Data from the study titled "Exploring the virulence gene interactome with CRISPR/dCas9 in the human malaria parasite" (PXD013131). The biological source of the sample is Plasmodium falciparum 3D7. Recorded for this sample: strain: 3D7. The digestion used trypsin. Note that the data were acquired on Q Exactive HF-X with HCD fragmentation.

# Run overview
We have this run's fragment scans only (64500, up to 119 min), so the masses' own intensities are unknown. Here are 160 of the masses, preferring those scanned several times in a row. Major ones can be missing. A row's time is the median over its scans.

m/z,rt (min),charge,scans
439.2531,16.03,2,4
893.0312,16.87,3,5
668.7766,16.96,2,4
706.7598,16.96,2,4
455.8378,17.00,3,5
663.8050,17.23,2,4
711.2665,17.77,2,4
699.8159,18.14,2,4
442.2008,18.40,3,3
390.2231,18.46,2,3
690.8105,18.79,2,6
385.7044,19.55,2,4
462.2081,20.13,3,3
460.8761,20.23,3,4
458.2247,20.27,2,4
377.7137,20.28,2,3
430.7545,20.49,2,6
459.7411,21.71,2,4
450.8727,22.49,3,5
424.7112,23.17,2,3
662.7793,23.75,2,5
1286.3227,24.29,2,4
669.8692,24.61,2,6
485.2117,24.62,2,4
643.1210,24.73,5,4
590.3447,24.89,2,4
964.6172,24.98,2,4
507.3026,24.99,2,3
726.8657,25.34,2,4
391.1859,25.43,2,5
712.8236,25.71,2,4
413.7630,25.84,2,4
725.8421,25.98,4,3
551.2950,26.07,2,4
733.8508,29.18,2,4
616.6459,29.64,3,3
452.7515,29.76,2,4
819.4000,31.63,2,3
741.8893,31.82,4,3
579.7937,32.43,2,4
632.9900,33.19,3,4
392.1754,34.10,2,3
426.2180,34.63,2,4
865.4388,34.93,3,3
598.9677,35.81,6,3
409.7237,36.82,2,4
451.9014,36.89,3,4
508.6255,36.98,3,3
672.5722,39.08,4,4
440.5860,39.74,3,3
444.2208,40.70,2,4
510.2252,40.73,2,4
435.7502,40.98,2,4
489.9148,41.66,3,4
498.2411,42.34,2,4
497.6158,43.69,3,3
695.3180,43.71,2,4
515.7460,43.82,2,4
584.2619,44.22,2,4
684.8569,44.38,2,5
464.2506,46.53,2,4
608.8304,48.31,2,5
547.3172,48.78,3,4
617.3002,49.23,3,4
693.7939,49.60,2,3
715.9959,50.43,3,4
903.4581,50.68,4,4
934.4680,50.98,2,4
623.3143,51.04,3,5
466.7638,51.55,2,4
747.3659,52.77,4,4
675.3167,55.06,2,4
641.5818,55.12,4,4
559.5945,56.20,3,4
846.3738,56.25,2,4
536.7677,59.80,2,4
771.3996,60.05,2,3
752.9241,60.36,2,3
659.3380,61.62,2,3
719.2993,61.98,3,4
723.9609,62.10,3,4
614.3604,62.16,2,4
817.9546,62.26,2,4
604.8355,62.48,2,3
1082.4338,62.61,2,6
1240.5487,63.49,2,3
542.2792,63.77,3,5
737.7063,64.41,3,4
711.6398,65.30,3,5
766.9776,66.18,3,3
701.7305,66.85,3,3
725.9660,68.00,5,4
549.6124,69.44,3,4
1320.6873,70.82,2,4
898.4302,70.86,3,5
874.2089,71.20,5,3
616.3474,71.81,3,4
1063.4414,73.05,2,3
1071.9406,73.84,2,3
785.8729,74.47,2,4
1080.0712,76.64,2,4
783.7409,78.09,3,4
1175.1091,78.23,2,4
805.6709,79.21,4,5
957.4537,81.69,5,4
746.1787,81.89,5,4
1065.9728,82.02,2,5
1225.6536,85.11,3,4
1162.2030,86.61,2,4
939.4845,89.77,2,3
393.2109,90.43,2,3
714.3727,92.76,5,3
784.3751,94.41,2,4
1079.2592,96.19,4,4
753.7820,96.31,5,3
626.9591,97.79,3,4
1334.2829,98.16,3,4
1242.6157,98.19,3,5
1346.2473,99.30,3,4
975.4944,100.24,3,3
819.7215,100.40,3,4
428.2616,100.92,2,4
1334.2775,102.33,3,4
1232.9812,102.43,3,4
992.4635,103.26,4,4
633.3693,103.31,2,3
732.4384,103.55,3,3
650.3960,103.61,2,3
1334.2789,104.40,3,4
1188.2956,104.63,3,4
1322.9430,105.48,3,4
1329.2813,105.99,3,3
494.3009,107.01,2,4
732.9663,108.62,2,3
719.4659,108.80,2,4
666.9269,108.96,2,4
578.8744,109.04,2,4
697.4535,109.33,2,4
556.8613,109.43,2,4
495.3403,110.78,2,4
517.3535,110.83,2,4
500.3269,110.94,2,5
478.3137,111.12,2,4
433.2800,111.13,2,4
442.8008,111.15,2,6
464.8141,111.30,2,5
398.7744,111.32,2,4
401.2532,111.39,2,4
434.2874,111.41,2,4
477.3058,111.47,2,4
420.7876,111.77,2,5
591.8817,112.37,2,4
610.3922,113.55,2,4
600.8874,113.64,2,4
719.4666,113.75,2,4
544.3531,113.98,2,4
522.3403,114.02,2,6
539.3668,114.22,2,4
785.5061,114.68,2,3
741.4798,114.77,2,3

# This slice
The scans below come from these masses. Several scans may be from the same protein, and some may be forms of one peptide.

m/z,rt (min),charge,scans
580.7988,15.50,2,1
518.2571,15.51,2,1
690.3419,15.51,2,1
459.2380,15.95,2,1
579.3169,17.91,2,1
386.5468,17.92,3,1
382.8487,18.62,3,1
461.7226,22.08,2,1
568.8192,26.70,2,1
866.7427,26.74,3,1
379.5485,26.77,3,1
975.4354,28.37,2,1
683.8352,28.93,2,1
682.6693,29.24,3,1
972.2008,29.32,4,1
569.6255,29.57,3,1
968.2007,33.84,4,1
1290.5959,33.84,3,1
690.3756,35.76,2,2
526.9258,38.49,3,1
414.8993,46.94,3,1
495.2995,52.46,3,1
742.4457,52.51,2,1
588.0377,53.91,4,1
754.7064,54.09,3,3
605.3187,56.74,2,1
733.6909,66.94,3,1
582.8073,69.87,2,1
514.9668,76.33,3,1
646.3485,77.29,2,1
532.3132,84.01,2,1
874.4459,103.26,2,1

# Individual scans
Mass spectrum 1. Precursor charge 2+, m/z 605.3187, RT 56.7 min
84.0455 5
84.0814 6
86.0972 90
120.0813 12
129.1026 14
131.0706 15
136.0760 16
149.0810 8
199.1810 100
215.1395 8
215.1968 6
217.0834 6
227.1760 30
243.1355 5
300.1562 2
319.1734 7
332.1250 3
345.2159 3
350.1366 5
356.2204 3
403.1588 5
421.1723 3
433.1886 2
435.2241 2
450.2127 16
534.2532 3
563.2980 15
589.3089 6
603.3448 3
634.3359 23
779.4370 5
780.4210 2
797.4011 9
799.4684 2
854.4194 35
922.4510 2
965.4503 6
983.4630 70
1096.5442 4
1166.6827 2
Putative peptide: LIEGYAIMSGR, firm
Fragment matches: [(319.1734, "y3"), (450.2127, "y4"), (563.2980, "y5"), (634.3359, "y6"), (797.4011, "y7"), (854.4194, "y8"), (983.4630, "y9"), (1096.5442, "y10"), (227.1760, "b2"), (356.2204, "b3"), (433.1886, "y4-17"), (965.4503, "y9-18"), (199.1810, "a2"), (215.1395, "internal IE-28"), (243.1355, "internal IE"), (300.1562, "internal IEG"), (332.1250, "internal EGY-18"), (350.1366, "internal EGY"), (421.1723, "internal EGYA"), (84.0455, "E-18 immonium"), (86.0972, "L/I immonium"), (136.0760, "Y immonium")]

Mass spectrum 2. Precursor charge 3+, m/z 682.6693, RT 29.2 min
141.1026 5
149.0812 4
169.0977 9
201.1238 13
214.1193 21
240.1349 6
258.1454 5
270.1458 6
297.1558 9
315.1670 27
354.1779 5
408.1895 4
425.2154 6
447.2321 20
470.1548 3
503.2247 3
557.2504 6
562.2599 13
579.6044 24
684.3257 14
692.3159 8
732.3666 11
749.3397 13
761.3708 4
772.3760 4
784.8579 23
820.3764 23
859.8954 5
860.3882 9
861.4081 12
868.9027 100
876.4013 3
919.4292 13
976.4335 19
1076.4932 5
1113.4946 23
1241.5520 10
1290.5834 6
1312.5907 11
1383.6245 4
Putative peptide: EARPGGGFKAYEEKYESK, tentative
Fragment matches: [(772.3760, "b8")]

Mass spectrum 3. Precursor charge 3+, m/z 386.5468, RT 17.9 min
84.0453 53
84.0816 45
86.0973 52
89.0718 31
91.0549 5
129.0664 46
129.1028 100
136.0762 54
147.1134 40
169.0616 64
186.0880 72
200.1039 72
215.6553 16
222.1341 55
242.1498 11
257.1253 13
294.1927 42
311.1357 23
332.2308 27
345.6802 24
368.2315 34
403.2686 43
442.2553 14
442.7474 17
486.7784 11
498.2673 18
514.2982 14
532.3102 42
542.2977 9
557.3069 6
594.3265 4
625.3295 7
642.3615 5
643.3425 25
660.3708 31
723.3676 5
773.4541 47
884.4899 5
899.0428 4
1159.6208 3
Putative peptide: GQAQLQEAGKK, firm
Fragment matches: [(147.1134, "y1"), (332.2308, "y3"), (403.2686, "y4"), (532.3102, "y5"), (660.3708, "y6"), (773.4541, "y7"), (486.7784, "y9^2"), (186.0880, "b2"), (257.1253, "b3"), (498.2673, "b5"), (129.1028, "y1-18"), (514.2982, "y5-18"), (642.3615, "y6-18"), (643.3425, "y6-17"), (884.4899, "y8-17"), (442.2553, "y8-18^2"), (442.7474, "y8-17^2"), (542.2977, "y10-17^2"), (169.0616, "b2-17"), (129.0664, "internal AG"), (200.1039, "internal QA"), (242.1498, "internal QL"), (84.0453, "E-18 immonium"), (84.0816, "K-17 immonium"), (86.0973, "L/I immonium")]

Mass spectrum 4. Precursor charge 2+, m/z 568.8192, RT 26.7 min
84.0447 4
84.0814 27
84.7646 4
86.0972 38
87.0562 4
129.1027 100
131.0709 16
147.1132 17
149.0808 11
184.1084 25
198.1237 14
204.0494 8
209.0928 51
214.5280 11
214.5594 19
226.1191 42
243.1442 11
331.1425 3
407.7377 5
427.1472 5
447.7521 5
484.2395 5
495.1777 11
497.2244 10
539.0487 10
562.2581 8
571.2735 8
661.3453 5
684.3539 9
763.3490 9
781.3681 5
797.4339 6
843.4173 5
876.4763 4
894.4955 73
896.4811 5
Putative peptide: NKPLLSSYSK, firm
Fragment matches: [(147.1132, "y1"), (484.2395, "y4"), (571.2735, "y5"), (684.3539, "y6"), (797.4339, "y7"), (894.4955, "y8"), (447.7521, "y8^2"), (243.1442, "b2"), (129.1027, "y1-18"), (876.4763, "y8-18"), (226.1191, "b2-17"), (87.0562, "a1"), (84.0814, "K-17 immonium"), (86.0972, "L/I immonium")]

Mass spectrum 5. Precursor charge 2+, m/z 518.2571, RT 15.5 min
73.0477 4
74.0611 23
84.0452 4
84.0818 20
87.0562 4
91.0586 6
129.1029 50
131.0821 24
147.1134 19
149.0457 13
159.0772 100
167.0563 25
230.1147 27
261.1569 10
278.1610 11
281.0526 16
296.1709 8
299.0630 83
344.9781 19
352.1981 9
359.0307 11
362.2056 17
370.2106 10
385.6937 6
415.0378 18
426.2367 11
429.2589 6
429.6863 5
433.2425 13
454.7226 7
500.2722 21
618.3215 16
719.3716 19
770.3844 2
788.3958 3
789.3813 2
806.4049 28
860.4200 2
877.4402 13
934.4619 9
Putative peptide: TGASTNAATNK, firm
Fragment matches: [(147.1134, "y1"), (261.1569, "y2"), (362.2056, "y3"), (433.2425, "y4"), (618.3215, "y6"), (719.3716, "y7"), (806.4049, "y8"), (877.4402, "y9"), (934.4619, "y10"), (159.0772, "b2"), (230.1147, "b3"), (129.1029, "y1-18"), (788.3958, "y8-18"), (789.3813, "y8-17"), (860.4200, "y9-17"), (74.0611, "a1"), (131.0821, "a2"), (84.0818, "K-17 immonium"), (87.0562, "N immonium")]

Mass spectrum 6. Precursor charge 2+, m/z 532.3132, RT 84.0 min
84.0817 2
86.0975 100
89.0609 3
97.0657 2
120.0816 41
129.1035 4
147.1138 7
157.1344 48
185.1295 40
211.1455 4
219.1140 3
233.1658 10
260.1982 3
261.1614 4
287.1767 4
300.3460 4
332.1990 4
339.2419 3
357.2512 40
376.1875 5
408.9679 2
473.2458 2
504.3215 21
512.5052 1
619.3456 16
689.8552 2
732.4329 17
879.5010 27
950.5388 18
Putative peptide: IAFLDFPLK, firm
Fragment matches: [(147.1138, "y1"), (260.1982, "y2"), (357.2512, "y3"), (504.3215, "y4"), (619.3456, "y5"), (732.4329, "y6"), (879.5010, "y7"), (950.5388, "y8"), (185.1295, "b2"), (332.1990, "b3"), (129.1035, "y1-18"), (339.2419, "y3-18"), (157.1344, "a2"), (211.1455, "internal PL"), (219.1140, "internal AF"), (233.1658, "internal FL-28"), (261.1614, "internal FL"), (376.1875, "internal FLD"), (84.0817, "K-17 immonium"), (86.0975, "L/I immonium"), (120.0816, "F immonium")]

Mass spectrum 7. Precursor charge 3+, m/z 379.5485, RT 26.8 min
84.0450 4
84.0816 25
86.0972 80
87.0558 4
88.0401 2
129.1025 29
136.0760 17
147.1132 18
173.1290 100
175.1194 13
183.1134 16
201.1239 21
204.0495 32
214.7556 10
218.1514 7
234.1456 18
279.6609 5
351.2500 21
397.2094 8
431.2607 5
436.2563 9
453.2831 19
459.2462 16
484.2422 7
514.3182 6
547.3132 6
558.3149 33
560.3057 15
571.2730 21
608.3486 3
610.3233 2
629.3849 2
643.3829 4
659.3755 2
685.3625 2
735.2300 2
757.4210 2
The same neutral mass as scan 4, at another charge and at about the same time. Recurring here: scan 4's y1, y4 and y5.
Putative peptide: NKPLLSSYSK, firm
Fragment matches: [(147.1132, "y1"), (234.1456, "y2"), (397.2094, "y3"), (484.2422, "y4"), (571.2730, "y5"), (453.2831, "b4"), (129.1025, "y1-18"), (436.2563, "b4-17"), (87.0558, "a1"), (84.0816, "K-17 immonium"), (86.0972, "L/I immonium"), (136.0760, "Y immonium")]

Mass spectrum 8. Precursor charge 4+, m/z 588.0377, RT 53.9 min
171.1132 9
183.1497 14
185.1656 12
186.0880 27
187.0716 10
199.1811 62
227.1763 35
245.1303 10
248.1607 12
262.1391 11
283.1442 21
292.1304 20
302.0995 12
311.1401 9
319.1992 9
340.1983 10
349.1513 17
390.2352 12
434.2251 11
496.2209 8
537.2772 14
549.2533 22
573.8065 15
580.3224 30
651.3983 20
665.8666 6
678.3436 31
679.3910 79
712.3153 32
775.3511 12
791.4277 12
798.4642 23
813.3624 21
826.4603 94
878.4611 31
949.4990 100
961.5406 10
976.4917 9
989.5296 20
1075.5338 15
Putative peptide: FPLGMNDEDEEGKEALAIKDK, good
Fragment matches: [(262.1391, "y2"), (390.2352, "y3"), (665.8666, "y12^2"), (245.1303, "b2"), (775.3511, "b7"), (340.1983, "b3-18")]

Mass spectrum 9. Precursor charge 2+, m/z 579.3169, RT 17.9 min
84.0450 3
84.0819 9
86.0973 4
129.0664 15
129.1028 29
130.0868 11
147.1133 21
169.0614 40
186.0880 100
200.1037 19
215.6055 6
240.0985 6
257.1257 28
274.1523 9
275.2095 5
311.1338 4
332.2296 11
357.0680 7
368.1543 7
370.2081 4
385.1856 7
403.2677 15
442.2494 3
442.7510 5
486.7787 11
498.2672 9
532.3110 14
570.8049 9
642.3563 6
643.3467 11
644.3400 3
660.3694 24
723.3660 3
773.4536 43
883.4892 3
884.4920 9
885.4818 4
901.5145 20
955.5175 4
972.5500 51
Same neutral mass as scan 3, in a different charge state and at about the same time. Recurring here: that scan's b5, y1, y3, y4, y5, y6, y7 and y9^2.
Putative peptide: GQAQLQEAGKK, firm
Fragment matches: [(147.1133, "y1"), (275.2095, "y2"), (332.2296, "y3"), (403.2677, "y4"), (532.3110, "y5"), (660.3694, "y6"), (773.4536, "y7"), (901.5145, "y8"), (972.5500, "y9"), (486.7787, "y9^2"), (186.0880, "b2"), (257.1257, "b3"), (385.1856, "b4"), (498.2672, "b5"), (129.1028, "y1-18"), (130.0868, "y1-17"), (642.3563, "y6-18"), (643.3467, "y6-17"), (884.4920, "y8-17"), (442.7510, "y8-17^2"), (955.5175, "y9-17"), (169.0614, "b2-17"), (240.0985, "b3-17"), (368.1543, "b4-17"), (570.8049, "precursor-17^2"), (129.0664, "internal AG"), (200.1037, "internal QA"), (370.2081, "internal QLQ"), (84.0450, "E-18 immonium"), (84.0819, "K-17 immonium"), (86.0973, "L/I immonium")]

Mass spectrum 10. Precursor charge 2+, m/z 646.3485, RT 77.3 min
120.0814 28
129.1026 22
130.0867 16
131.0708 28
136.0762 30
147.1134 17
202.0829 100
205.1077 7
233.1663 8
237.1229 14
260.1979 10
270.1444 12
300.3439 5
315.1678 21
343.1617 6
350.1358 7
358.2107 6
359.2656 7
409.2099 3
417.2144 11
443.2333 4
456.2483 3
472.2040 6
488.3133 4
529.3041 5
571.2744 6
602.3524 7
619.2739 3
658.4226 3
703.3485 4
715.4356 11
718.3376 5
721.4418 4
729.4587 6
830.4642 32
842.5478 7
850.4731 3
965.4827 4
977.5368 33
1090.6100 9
Putative peptide: SNLFDLNEVIK, firm
Fragment matches: [(147.1134, "y1"), (260.1979, "y2"), (359.2656, "y3"), (488.3133, "y4"), (602.3524, "y5"), (715.4356, "y6"), (830.4642, "y7"), (977.5368, "y8"), (1090.6100, "y9"), (202.0829, "b2"), (315.1678, "b3"), (129.1026, "y1-18"), (130.0867, "y1-17"), (343.1617, "internal DLN"), (456.2483, "internal LNEV"), (472.2040, "internal DLNE"), (120.0814, "F immonium")]

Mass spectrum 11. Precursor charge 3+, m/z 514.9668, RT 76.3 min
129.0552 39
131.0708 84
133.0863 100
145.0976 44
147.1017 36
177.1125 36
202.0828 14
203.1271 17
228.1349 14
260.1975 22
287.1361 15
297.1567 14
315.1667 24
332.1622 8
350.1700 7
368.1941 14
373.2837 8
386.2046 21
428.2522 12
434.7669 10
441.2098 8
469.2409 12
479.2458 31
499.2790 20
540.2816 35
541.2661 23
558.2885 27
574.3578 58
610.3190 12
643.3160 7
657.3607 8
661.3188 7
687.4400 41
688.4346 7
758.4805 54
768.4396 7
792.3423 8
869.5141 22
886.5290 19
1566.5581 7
Putative peptide: TANVTAVQAISNILK, firm
Fragment matches: [(260.1975, "y2"), (373.2837, "y3"), (574.3578, "y5"), (687.4400, "y6"), (758.4805, "y7"), (886.5290, "y8"), (287.1361, "b3"), (386.2046, "b4"), (558.2885, "b6"), (657.3607, "b7"), (869.5141, "y8-17"), (434.7669, "y8-18^2"), (368.1941, "b4-18"), (469.2409, "b5-18"), (540.2816, "b6-18"), (541.2661, "b6-17"), (145.0976, "a2"), (202.0828, "internal SN"), (228.1349, "internal VQ"), (297.1567, "internal NVT-18"), (315.1667, "internal NVT"), (428.2522, "internal ISNI")]

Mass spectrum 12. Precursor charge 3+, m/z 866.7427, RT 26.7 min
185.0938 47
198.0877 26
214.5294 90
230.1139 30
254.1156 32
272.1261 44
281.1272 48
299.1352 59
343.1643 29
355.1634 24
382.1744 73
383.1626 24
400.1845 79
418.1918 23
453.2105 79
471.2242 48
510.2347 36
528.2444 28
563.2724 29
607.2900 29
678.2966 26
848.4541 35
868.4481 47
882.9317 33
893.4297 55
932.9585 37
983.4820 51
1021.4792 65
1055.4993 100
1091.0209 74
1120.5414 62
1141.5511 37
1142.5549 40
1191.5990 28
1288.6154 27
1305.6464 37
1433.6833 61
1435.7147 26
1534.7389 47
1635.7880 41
Putative peptide: GASTTAGSTTGATTGANAVQSKDETADK, firm
Fragment matches: [(563.2724, "y5"), (678.2966, "y6"), (893.4297, "y8"), (1021.4792, "y9"), (1120.5414, "y10"), (1191.5990, "y11"), (1305.6464, "y12"), (1433.6833, "y14"), (1534.7389, "y15"), (1635.7880, "y16"), (932.9585, "y19^2"), (983.4820, "y20^2"), (1055.4993, "y22^2"), (1091.0209, "y23^2"), (1141.5511, "y24^2"), (418.1918, "b5"), (1288.6154, "y12-17"), (198.0877, "b3-18"), (299.1352, "b4-18"), (400.1845, "b5-18"), (471.2242, "b6-18"), (528.2444, "b7-18"), (230.1139, "internal TAG")]

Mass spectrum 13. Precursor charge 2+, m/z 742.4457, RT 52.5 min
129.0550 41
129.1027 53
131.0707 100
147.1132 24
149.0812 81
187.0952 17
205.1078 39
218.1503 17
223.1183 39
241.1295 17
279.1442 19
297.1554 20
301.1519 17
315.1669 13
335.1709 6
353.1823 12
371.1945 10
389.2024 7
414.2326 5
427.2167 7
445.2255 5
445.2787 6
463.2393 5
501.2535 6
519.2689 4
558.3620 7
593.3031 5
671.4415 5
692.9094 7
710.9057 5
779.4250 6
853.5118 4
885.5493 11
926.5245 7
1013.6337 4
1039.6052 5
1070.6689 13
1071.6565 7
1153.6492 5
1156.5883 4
Putative peptide: VSNLGKDVIINIAK, firm
Fragment matches: [(147.1132, "y1"), (218.1503, "y2"), (445.2787, "y4"), (558.3620, "y5"), (671.4415, "y6"), (885.5493, "y8"), (1013.6337, "y9"), (1070.6689, "y10"), (692.9094, "y13^2"), (301.1519, "b3"), (414.2326, "b4"), (926.5245, "b9"), (1039.6052, "b10"), (1153.6492, "b11"), (129.1027, "y1-18"), (297.1554, "internal SNL-18"), (315.1669, "internal SNL")]

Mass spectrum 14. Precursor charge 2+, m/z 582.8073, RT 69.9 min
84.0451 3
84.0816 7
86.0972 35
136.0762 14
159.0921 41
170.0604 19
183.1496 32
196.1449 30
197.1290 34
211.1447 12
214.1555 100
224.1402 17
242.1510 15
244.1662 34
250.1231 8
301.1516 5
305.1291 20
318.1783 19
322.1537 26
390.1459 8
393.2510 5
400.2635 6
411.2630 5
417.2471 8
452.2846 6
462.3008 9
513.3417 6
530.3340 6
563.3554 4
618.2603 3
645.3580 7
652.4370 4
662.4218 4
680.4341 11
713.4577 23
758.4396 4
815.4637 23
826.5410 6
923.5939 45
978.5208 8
Putative peptide: WYGLDLVNGK, firm
Fragment matches: [(318.1783, "y3"), (417.2471, "y4"), (530.3340, "y5"), (645.3580, "y6"), (758.4396, "y7"), (815.4637, "y8"), (978.5208, "y9"), (301.1516, "y3-17"), (322.1537, "a2"), (84.0816, "K-17 immonium"), (86.0972, "L/I immonium"), (136.0762, "Y immonium"), (159.0921, "W immonium")]
Likely interfering peptide: QIPISIIGVPK (2+), giving b2 242.1510, y2 244.1662, b4 452.2846, y5 513.3417, y7 713.4577, y8 826.5410, y9 923.5939

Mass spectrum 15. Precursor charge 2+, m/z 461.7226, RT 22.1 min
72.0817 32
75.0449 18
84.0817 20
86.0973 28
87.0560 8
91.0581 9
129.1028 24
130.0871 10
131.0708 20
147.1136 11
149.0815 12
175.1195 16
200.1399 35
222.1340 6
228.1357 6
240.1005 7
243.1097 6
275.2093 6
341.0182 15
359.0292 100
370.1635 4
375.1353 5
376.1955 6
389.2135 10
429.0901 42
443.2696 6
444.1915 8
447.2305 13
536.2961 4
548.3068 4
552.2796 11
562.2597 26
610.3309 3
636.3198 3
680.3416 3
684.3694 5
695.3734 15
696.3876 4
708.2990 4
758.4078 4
Putative peptide: GANQYVDR, good
Fragment matches: [(175.1195, "y1"), (389.2135, "y3"), (552.2796, "y4"), (680.3416, "y5"), (243.1097, "b3"), (72.0817, "V immonium"), (87.0560, "N immonium")]

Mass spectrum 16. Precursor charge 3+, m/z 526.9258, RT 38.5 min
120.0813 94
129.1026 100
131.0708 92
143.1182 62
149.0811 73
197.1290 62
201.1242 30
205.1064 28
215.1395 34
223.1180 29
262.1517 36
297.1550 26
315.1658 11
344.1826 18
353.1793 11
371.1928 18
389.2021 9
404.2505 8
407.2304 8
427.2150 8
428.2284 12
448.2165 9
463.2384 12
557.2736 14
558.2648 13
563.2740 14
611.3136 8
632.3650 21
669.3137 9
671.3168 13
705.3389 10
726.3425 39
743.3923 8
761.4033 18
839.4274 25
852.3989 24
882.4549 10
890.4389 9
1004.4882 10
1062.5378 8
Putative peptide: QIGFENEEDIEKK, firm
Fragment matches: [(404.2505, "y3"), (632.3650, "y5"), (761.4033, "y6"), (890.4389, "y7"), (1004.4882, "y8"), (669.3137, "y11^2"), (129.1026, "y1-18"), (743.3923, "y6-18"), (428.2284, "b4-18"), (557.2736, "b5-18"), (671.3168, "b6-18"), (120.0813, "F immonium")]

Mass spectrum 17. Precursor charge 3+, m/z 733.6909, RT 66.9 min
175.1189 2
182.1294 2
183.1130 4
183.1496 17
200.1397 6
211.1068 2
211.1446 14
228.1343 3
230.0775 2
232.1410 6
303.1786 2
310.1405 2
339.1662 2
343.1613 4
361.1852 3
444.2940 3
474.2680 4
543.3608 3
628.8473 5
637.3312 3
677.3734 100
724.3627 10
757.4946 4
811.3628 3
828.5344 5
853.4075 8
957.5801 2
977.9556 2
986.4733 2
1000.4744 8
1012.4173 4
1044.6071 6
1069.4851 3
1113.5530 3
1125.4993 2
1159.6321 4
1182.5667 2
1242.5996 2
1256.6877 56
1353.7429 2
Putative peptide: QVQDQTEKELFESYIEGR, firm
Fragment matches: [(175.1189, "y1"), (232.1410, "y2"), (361.1852, "y3"), (474.2680, "y4"), (637.3312, "y5"), (724.3627, "y6"), (853.4075, "y7"), (1000.4744, "y8"), (1113.5530, "y9"), (1242.5996, "y10"), (986.4733, "y16^2"), (228.1343, "b2"), (977.9556, "y16-17^2"), (211.1068, "b2-17"), (339.1662, "b3-17"), (811.3628, "b7-18"), (1069.4851, "b9-17"), (1182.5667, "b10-17"), (200.1397, "a2"), (343.1613, "internal VQD")]

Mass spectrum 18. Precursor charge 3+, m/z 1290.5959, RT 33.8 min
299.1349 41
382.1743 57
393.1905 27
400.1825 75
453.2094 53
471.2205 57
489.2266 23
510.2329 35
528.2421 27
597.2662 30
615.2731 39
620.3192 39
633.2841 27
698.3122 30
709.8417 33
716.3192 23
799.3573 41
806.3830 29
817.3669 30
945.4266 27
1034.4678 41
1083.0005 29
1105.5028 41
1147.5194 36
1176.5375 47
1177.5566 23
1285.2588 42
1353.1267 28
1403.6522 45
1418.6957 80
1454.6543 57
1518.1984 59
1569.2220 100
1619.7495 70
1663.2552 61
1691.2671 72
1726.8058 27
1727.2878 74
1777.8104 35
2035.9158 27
Putative peptide: GASTTAGSTTGATTGANAVQSKDETADKNAANNGEQVMSR, good
Fragment matches: [(393.1905, "y3"), (620.3192, "y5"), (806.3830, "y7"), (1034.4678, "y9"), (1105.5028, "y10"), (1176.5375, "y11"), (1418.6957, "y13"), (709.8417, "y13^2"), (1353.1267, "y26^2"), (1403.6522, "y27^2"), (1518.1984, "y30^2"), (1691.2671, "y34^2"), (1726.8058, "y35^2"), (489.2266, "b6"), (633.2841, "b8"), (2035.9158, "b23"), (1083.0005, "b24^2"), (299.1349, "b4-18"), (400.1825, "b5-18"), (471.2205, "b6-18"), (528.2421, "b7-18"), (615.2731, "b8-18"), (716.3192, "b9-18"), (817.3669, "b10-18"), (945.4266, "b12-18"), (1147.5194, "b14-18")]

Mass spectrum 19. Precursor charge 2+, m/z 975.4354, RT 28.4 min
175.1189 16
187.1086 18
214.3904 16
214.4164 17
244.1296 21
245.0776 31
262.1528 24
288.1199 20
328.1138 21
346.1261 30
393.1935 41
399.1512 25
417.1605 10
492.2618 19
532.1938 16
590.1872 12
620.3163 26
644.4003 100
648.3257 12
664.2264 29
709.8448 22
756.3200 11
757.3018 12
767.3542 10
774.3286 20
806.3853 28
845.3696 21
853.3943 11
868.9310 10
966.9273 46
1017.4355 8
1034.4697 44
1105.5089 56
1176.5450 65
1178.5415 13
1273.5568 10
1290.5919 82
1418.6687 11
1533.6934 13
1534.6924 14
Compared with scan 18, the neutral mass is about 1919.91 Da lighter. The peaks in common include that scan's y3, y5, y7, y9, y10, y11, y13 and y13^2.
Putative peptide: DETADKNAANNGEQVMSR, firm
Fragment matches: [(175.1189, "y1"), (262.1528, "y2"), (393.1935, "y3"), (492.2618, "y4"), (620.3163, "y5"), (806.3853, "y7"), (1034.4697, "y9"), (1105.5089, "y10"), (1176.5450, "y11"), (1290.5919, "y12"), (1418.6687, "y13"), (709.8448, "y13^2"), (1533.6934, "y14"), (767.3542, "y14^2"), (853.3943, "y16^2"), (245.0776, "b2"), (346.1261, "b3"), (417.1605, "b4"), (532.1938, "b5"), (774.3286, "b7"), (845.3696, "b8"), (1017.4355, "y9-17"), (1273.5568, "y12-17"), (328.1138, "b3-18"), (399.1512, "b4-18"), (756.3200, "b7-18"), (757.3018, "b7-17"), (966.9273, "precursor-17^2"), (244.1296, "internal DK"), (288.1199, "internal TAD"), (1534.6924, "y14 isotope")]

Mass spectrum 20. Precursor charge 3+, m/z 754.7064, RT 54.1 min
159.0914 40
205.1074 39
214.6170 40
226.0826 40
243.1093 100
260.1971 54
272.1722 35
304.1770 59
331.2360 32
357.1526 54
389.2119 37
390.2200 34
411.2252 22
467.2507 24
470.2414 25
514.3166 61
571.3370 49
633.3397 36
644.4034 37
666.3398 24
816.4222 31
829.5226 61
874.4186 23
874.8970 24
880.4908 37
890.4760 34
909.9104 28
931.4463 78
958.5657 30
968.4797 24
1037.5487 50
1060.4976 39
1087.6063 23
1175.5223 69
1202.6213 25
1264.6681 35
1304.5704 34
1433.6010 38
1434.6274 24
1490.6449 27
Putative peptide: RFPLGMNDEDEEGKEALAIK, firm
Fragment matches: [(260.1971, "y2"), (331.2360, "y3"), (644.4034, "y6"), (829.5226, "y8"), (958.5657, "y9"), (1087.6063, "y10"), (1202.6213, "y11"), (666.3398, "y12^2"), (874.8970, "y16^2"), (304.1770, "b2"), (514.3166, "b4"), (571.3370, "b5"), (816.4222, "b7"), (931.4463, "b8"), (1060.4976, "b9"), (1175.5223, "b10"), (1304.5704, "b11"), (1433.6010, "b12"), (1490.6449, "b13"), (909.9104, "b16^2")]
Likely interfering peptide: NQNLFKELMNQK (2+), giving b2 243.1093, b3 357.1526, b4 470.2414, y5 633.3397, y7 890.4760, y8 1037.5487

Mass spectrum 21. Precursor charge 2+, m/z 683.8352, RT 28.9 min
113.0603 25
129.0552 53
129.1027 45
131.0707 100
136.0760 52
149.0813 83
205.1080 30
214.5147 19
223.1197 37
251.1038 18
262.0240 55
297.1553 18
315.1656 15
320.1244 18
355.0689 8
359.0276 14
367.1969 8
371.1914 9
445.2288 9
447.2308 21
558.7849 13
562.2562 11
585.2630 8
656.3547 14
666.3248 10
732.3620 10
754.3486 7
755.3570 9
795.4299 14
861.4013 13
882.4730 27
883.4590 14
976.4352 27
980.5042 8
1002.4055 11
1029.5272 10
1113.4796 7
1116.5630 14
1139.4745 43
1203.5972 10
Putative peptide: YSSFSSVNKYGK, firm
Fragment matches: [(367.1969, "y3"), (795.4299, "y7"), (882.4730, "y8"), (1029.5272, "y9"), (1116.5630, "y10"), (558.7849, "y10^2"), (1203.5972, "y11"), (251.1038, "b2"), (129.1027, "y1-18"), (320.1244, "b3-18"), (136.0760, "Y immonium")]

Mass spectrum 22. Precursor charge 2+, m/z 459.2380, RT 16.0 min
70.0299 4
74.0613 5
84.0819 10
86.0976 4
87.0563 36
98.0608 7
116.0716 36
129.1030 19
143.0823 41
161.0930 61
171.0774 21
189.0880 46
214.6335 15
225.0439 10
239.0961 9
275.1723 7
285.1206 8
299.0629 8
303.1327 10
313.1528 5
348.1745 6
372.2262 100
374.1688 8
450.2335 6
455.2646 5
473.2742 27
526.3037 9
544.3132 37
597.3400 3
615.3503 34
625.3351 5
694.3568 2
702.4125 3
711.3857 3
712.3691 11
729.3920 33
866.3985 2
Putative peptide: STNAATPGAK, firm
Fragment matches: [(275.1723, "y3"), (372.2262, "y4"), (473.2742, "y5"), (544.3132, "y6"), (615.3503, "y7"), (729.3920, "y8"), (189.0880, "b2"), (303.1327, "b3"), (374.1688, "b4"), (129.1030, "y1-18"), (455.2646, "y5-18"), (526.3037, "y6-18"), (597.3400, "y7-18"), (711.3857, "y8-18"), (712.3691, "y8-17"), (171.0774, "b2-18"), (285.1206, "b3-18"), (161.0930, "a2"), (450.2335, "precursor-18^2"), (143.0823, "internal AA"), (74.0613, "T immonium"), (84.0819, "K-17 immonium"), (87.0563, "N immonium")]

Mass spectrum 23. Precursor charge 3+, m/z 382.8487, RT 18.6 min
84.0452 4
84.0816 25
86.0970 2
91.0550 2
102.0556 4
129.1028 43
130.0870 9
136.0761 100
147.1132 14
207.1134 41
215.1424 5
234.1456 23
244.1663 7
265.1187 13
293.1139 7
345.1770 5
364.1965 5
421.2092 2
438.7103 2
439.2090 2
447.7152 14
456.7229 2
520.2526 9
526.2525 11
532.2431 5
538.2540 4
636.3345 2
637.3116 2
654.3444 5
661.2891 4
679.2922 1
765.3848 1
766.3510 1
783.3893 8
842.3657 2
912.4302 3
Putative peptide: AYEEKYESK, firm
Fragment matches: [(147.1132, "y1"), (234.1456, "y2"), (526.2525, "y4"), (654.3444, "y5"), (783.3893, "y6"), (912.4302, "y7"), (456.7229, "y7^2"), (538.2540, "y8^2"), (129.1028, "y1-18"), (130.0870, "y1-17"), (345.1770, "y3-18"), (636.3345, "y5-18"), (637.3116, "y5-17"), (765.3848, "y6-18"), (447.7152, "y7-18^2"), (766.3510, "b6-18"), (207.1134, "a2"), (265.1187, "internal YE-28"), (293.1139, "internal YE"), (421.2092, "internal EKY"), (84.0452, "E-18 immonium"), (84.0816, "K-17 immonium"), (102.0556, "E immonium"), (136.0761, "Y immonium")]

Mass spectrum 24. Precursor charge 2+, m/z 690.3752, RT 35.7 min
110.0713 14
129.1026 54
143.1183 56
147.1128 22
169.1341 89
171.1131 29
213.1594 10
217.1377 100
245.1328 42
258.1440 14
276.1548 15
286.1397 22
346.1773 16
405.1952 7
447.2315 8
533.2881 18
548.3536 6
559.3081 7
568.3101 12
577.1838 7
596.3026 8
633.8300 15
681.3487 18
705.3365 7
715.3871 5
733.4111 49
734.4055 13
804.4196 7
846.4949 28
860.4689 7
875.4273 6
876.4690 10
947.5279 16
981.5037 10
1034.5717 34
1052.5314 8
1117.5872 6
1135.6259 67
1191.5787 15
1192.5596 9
Putative peptide: LMTSTISIKEEK, firm
Fragment matches: [(147.1128, "y1"), (276.1548, "y2"), (405.1952, "y3"), (533.2881, "y4"), (733.4111, "y6"), (846.4949, "y7"), (947.5279, "y8"), (1034.5717, "y9"), (1135.6259, "y10"), (568.3101, "y10^2"), (633.8300, "y11^2"), (245.1328, "b2"), (346.1773, "b3"), (129.1026, "y1-18"), (258.1440, "y2-18"), (715.3871, "y6-18"), (559.3081, "y10-18^2"), (217.1377, "a2")]

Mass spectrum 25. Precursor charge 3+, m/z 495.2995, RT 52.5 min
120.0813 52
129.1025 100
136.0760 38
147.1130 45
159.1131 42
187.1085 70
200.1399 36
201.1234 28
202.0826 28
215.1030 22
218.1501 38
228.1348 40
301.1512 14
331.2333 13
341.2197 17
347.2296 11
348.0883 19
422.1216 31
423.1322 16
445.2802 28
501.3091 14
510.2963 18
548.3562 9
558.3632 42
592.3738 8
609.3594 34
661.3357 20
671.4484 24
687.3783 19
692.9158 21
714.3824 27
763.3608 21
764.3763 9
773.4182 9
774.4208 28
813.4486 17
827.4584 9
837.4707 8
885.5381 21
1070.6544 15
Same neutral mass as scan 13, at another charge and at about the same time. Shared peaks include scan 13's y1, y2, y4, y5, y6, y8, y10 and y13^2.
Putative peptide: VSNLGKDVIINIAK, firm
Fragment matches: [(147.1130, "y1"), (218.1501, "y2"), (331.2333, "y3"), (445.2802, "y4"), (558.3632, "y5"), (671.4484, "y6"), (885.5381, "y8"), (1070.6544, "y10"), (592.3738, "y11^2"), (692.9158, "y13^2"), (187.1085, "b2"), (301.1512, "b3"), (714.3824, "b7"), (813.4486, "b8"), (129.1025, "y1-18"), (200.1399, "y2-18"), (201.1234, "y2-17"), (159.1131, "a2"), (202.0826, "internal SN"), (215.1030, "internal DV"), (228.1348, "internal NL"), (341.2197, "internal IIN")]

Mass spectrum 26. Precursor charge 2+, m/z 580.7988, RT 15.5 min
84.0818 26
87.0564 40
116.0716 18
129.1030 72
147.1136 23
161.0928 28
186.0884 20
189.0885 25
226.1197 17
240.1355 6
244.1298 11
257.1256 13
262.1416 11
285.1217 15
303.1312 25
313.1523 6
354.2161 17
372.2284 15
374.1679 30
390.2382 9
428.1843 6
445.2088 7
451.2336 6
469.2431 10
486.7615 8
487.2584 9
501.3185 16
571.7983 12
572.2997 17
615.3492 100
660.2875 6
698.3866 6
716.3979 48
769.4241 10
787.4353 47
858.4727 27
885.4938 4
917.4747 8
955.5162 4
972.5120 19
Against scan 22, this peptide measures about 243.12 Da heavier. The peaks in common include scan 22's b2, b3 and b4. Moved by the same mass: scan 22's y4 to 615.3492 (y6 here), y5 to 716.3979 (y7 here), y6 to 787.4353 (y8 here), y7 to 858.4727 (y9 here), y8 to 972.5120 (y10 here).
Putative peptide: STNAATPGAKDK, firm
Fragment matches: [(147.1136, "y1"), (262.1416, "y2"), (390.2382, "y3"), (615.3492, "y6"), (716.3979, "y7"), (787.4353, "y8"), (858.4727, "y9"), (972.5120, "y10"), (486.7615, "y10^2"), (189.0885, "b2"), (303.1312, "b3"), (374.1679, "b4"), (445.2088, "b5"), (129.1030, "y1-18"), (244.1298, "y2-18"), (372.2284, "y3-18"), (698.3866, "y7-18"), (769.4241, "y8-18"), (285.1217, "b3-18"), (428.1843, "b5-17"), (161.0928, "a2"), (571.7983, "precursor-18^2"), (186.0884, "internal NA"), (226.1197, "internal PGA"), (257.1256, "internal NAA"), (354.2161, "internal PGAK"), (469.2431, "internal PGAKD"), (84.0818, "K-17 immonium"), (87.0564, "N immonium"), (487.2584, "y10^2 isotope")]

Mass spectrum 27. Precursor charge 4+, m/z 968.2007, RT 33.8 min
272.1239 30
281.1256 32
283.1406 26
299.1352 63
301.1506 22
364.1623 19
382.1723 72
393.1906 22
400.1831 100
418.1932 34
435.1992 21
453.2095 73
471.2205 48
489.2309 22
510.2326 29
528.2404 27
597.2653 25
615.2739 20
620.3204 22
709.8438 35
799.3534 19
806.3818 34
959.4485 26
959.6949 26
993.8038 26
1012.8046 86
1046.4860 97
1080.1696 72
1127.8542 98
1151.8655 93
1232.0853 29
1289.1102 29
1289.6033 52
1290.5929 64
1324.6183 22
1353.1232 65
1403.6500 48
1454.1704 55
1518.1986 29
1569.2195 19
The same neutral mass as scan 18, in a different charge state and at about the same time. Shared peaks include that scan's b6, y3, y5, y7, y13^2, y26^2, y27^2 and y30^2.
Putative peptide: GASTTAGSTTGATTGANAVQSKDETADKNAANNGEQVMSR, good
Fragment matches: [(393.1906, "y3"), (620.3204, "y5"), (806.3818, "y7"), (1290.5929, "y12"), (709.8438, "y13^2"), (1232.0853, "y23^2"), (1289.1102, "y24^2"), (1324.6183, "y25^2"), (1353.1232, "y26^2"), (1403.6500, "y27^2"), (1454.1704, "y28^2"), (1518.1986, "y30^2"), (1127.8542, "y34^3"), (418.1932, "b5"), (489.2309, "b6"), (299.1352, "b4-18"), (400.1831, "b5-18"), (471.2205, "b6-18"), (528.2404, "b7-18"), (615.2739, "b8-18"), (1046.4860, "b13-18"), (1289.6033, "y24^2 isotope")]

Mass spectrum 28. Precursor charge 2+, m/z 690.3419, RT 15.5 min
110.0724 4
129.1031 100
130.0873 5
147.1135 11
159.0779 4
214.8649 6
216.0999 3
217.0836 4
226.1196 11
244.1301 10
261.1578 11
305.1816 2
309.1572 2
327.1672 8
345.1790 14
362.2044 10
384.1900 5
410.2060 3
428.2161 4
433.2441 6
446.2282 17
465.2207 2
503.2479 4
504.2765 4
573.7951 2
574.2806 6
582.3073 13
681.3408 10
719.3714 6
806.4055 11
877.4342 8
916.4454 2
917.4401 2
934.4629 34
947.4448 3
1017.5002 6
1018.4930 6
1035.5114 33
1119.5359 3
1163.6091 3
Compared with scan 5, the neutral mass is about 344.17 Da heavier. The peaks in common include that scan's y1, y2, y3, y4, y7, y8, y9 and y10. Shifted by that mass: scan 5's b2 to 503.2479 (b5 here), b3 to 574.2806 (b6 here).
Putative peptide: TDKTGASTNAATNK, firm
Fragment matches: [(147.1135, "y1"), (261.1578, "y2"), (362.2044, "y3"), (433.2441, "y4"), (504.2765, "y5"), (719.3714, "y7"), (806.4055, "y8"), (877.4342, "y9"), (934.4629, "y10"), (1035.5114, "y11"), (1163.6091, "y12"), (582.3073, "y12^2"), (217.0836, "b2"), (345.1790, "b3"), (446.2282, "b4"), (503.2479, "b5"), (574.2806, "b6"), (947.4448, "b10"), (1018.4930, "b11"), (1119.5359, "b12"), (129.1031, "y1-18"), (130.0873, "y1-17"), (244.1301, "y2-17"), (916.4454, "y10-18"), (917.4401, "y10-17"), (1017.5002, "y11-18"), (573.7951, "y12-17^2"), (327.1672, "b3-18"), (428.2161, "b4-18"), (465.2207, "b10-18^2"), (681.3408, "precursor-18^2"), (159.0779, "internal TG"), (216.0999, "internal TN")]

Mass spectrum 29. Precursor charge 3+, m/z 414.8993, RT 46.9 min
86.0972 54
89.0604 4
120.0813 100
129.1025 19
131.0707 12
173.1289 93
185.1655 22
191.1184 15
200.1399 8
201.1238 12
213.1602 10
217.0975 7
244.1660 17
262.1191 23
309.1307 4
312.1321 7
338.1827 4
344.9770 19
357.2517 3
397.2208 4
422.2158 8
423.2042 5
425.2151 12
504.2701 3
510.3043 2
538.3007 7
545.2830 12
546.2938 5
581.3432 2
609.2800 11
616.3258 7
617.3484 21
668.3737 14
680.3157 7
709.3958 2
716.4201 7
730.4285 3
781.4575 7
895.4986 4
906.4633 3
Putative peptide: TVFNISSHLPK, firm
Fragment matches: [(244.1660, "y2"), (357.2517, "y3"), (581.3432, "y5"), (668.3737, "y6"), (781.4575, "y7"), (895.4986, "y8"), (201.1238, "b2"), (129.1025, "y1-18"), (173.1289, "a2"), (262.1191, "internal FN"), (312.1321, "internal SSH"), (338.1827, "internal SHL"), (425.2151, "internal ISSH"), (86.0972, "L/I immonium"), (120.0813, "F immonium")]

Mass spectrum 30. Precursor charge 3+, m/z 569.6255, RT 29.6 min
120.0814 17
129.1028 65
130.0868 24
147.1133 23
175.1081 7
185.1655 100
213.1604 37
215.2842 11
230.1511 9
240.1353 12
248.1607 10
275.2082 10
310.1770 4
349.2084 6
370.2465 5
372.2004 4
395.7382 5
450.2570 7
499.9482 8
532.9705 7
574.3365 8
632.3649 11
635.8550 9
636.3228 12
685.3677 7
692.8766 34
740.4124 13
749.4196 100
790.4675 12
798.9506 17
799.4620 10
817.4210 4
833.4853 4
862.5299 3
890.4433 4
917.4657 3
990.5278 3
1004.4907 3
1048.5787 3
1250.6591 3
Compared with scan 16, this peptide measures about 128.10 Da heavier. Recurring here: that scan's y5, y7 and y8.
Putative peptide: KQIGFENEEDIEKK, firm
Fragment matches: [(147.1133, "y1"), (275.2082, "y2"), (632.3649, "y5"), (890.4433, "y7"), (1004.4907, "y8"), (370.2465, "b3"), (574.3365, "b5"), (817.4210, "b7"), (129.1028, "y1-18"), (130.0868, "y1-17"), (372.2004, "y6-18^2"), (240.1353, "b2-17"), (685.3677, "b6-18"), (120.0814, "F immonium")]

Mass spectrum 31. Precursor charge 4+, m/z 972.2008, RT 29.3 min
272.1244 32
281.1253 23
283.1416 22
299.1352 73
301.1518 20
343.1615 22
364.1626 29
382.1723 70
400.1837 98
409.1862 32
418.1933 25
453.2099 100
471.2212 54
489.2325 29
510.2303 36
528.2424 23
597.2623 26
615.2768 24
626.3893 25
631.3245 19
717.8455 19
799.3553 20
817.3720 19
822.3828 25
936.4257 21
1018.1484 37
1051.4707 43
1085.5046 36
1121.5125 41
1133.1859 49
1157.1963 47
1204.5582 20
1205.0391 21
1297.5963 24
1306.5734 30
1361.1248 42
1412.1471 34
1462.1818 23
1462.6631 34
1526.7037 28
Against scan 27, the neutral mass is about 16.00 Da heavier. Recurring here: that scan's b5 and b6. Shifted by that mass, divided by the ion's charge: that scan's y3 to 409.1862, y7 to 822.3828, y12 to 1306.5734, y13^2 to 717.8455, y26^2 to 1361.1248.
Putative peptide: GASTTAGSTTGATTGANAVQSKDETADKNAANNGEQVM[+15.9949]SR, good
Fragment matches: [(409.1862, "y3"), (822.3828, "y7"), (936.4257, "y8"), (1121.5125, "y10"), (1306.5734, "y12"), (717.8455, "y13^2"), (1204.5582, "y22^2"), (1361.1248, "y26^2"), (1462.1818, "y28^2"), (1051.4707, "y31^3"), (1133.1859, "y34^3"), (418.1933, "b5"), (489.2325, "b6"), (299.1352, "b4-18"), (400.1837, "b5-18"), (471.2212, "b6-18"), (528.2424, "b7-18"), (615.2768, "b8-18"), (817.3720, "b10-18")]

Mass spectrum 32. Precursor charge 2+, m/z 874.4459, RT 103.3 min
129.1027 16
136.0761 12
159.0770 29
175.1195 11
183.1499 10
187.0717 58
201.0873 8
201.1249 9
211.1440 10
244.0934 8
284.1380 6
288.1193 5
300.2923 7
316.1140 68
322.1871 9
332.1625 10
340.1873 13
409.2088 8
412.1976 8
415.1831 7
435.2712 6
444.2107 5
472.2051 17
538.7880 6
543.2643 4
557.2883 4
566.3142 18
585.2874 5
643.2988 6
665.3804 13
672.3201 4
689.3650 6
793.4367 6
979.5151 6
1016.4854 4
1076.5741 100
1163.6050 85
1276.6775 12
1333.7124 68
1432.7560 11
Putative peptide: DAEVGLSPWQVMLFR, firm
Fragment matches: [(175.1195, "y1"), (322.1871, "y2"), (435.2712, "y3"), (566.3142, "y4"), (665.3804, "y5"), (793.4367, "y6"), (979.5151, "y7"), (1076.5741, "y8"), (538.7880, "y8^2"), (1163.6050, "y9"), (1276.6775, "y10"), (1333.7124, "y11"), (1432.7560, "y12"), (187.0717, "b2"), (316.1140, "b3"), (415.1831, "b4"), (472.2051, "b5"), (585.2874, "b6"), (672.3201, "b7"), (159.0770, "a2"), (288.1193, "a3"), (444.2107, "a5"), (201.0873, "internal AE"), (201.1249, "internal LS"), (284.1380, "internal PW"), (412.1976, "internal PWQ")]

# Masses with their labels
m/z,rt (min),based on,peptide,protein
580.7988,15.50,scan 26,STNAATPGAKDK,Knob-associated histidine-rich protein (Q9TY99)
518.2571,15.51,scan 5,TGASTNAATNK,Knob-associated histidine-rich protein (Q9TY99)
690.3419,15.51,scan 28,TDKTGASTNAATNK,Knob-associated histidine-rich protein (Q9TY99)
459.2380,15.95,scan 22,STNAATPGAK,Knob-associated histidine-rich protein (Q9TY99)
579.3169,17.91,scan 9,GQAQLQEAGKK,Knob-associated histidine-rich protein (Q9TY99)
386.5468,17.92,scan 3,GQAQLQEAGKK,Knob-associated histidine-rich protein (Q9TY99)
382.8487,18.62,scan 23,AYEEKYESK,Knob-associated histidine-rich protein (Q9TY99)
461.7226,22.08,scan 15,GANQYVDR,"Lysine decarboxylase-like protein, putative (Q8I1V0)"
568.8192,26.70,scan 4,NKPLLSSYSK,Nuclear segregation protein (C6KT13)
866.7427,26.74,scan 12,GASTTAGSTTGATTGANAVQSKDETADK,Knob-associated histidine-rich protein (Q9TY99)
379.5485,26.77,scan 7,NKPLLSSYSK,Nuclear segregation protein (C6KT13)
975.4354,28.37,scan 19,DETADKNAANNGEQVMSR,Knob-associated histidine-rich protein (Q9TY99)
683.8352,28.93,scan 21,YSSFSSVNKYGK,Knob-associated histidine-rich protein (Q9TY99)
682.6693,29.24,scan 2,EARPGGGFKAYEEKYESK (uncertain),"Knob-associated histidine-rich protein (Q9TY99), if the peptide is right"
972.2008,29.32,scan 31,GASTTAGSTTGATTGANAVQSKDETADKNAANNGEQVM[+15.9949]SR,Knob-associated histidine-rich protein (Q9TY99)
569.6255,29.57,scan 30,KQIGFENEEDIEKK,Nuclear segregation protein (C6KT13)
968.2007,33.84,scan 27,GASTTAGSTTGATTGANAVQSKDETADKNAANNGEQVMSR,Knob-associated histidine-rich protein (Q9TY99)
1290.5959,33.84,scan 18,GASTTAGSTTGATTGANAVQSKDETADKNAANNGEQVMSR,Knob-associated histidine-rich protein (Q9TY99)
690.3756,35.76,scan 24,LMTSTISIKEEK,Nuclear segregation protein (C6KT13)
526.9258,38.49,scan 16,QIGFENEEDIEKK,Nuclear segregation protein (C6KT13)
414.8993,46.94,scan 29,TVFNISSHLPK,"Lysine decarboxylase-like protein, putative (Q8I1V0)"
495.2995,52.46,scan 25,VSNLGKDVIINIAK,T-complex protein 1 subunit alpha (Q8II43)
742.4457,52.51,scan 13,VSNLGKDVIINIAK,T-complex protein 1 subunit alpha (Q8II43)
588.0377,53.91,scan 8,FPLGMNDEDEEGKEALAIKDK,Knob-associated histidine-rich protein (Q9TY99)
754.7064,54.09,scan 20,RFPLGMNDEDEEGKEALAIK,Knob-associated histidine-rich protein (Q9TY99)
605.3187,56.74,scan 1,LIEGYAIMSGR,T-complex protein 1 subunit alpha (Q8II43)
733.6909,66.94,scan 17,QVQDQTEKELFESYIEGR,"F2 of Bos taurus, a contaminant"
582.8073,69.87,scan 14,WYGLDLVNGK,T-complex protein 1 subunit alpha (Q8II43)
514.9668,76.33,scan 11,TANVTAVQAISNILK,T-complex protein 1 subunit alpha (Q8II43)
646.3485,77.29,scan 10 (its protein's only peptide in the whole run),SNLFDLNEVIK,Oocyst capsule protein (Q8I1P3) (rests on one peptide)
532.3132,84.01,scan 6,IAFLDFPLK,T-complex protein 1 subunit alpha (Q8II43)
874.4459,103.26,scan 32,DAEVGLSPWQVMLFR,"F2 of Bos taurus, a contaminant"

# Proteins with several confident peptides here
- Scans 1, 6, 11, 13, 14 and 25: 5 peptides of T-complex protein 1 subunit alpha (PF3D7_1132200, Q8II43). These scans cover residues 17-31, 138-151, 208-218, 232-240 and 485-494 of its 544 residues.
- Scans 3, 5, 8, 9, 12, 18, 19, 20, 21, 22, 23, 26, 27, 28 and 31: 12 peptides of Knob-associated histidine-rich protein (PF3D7_0202000, Q9TY99). These scans cover residues 153-161, 212-233, 343-354, 501-512, 518-531 and 596-646 of its 654 residues. Scan 2 may belong here too.
- Scans 4, 7, 16, 24 and 30: 4 peptides of Nuclear segregation protein (PF3D7_0617200, C6KT13). These scans cover residues 103-116, 124-135 and 147-156 of its 446 residues.
- Scans 15 and 29: 2 peptides of Lysine decarboxylase-like protein, putative (PF3D7_0413700, Q8I1V0). These scans cover residues 149-159 and 215-222 of its 338 residues.
- Scans 17 and 32: 2 peptides of Prothrombin (F2, P00735, Bos taurus), a common contaminant. These scans cover residues 349-366 and 372-386 of its 625 residues.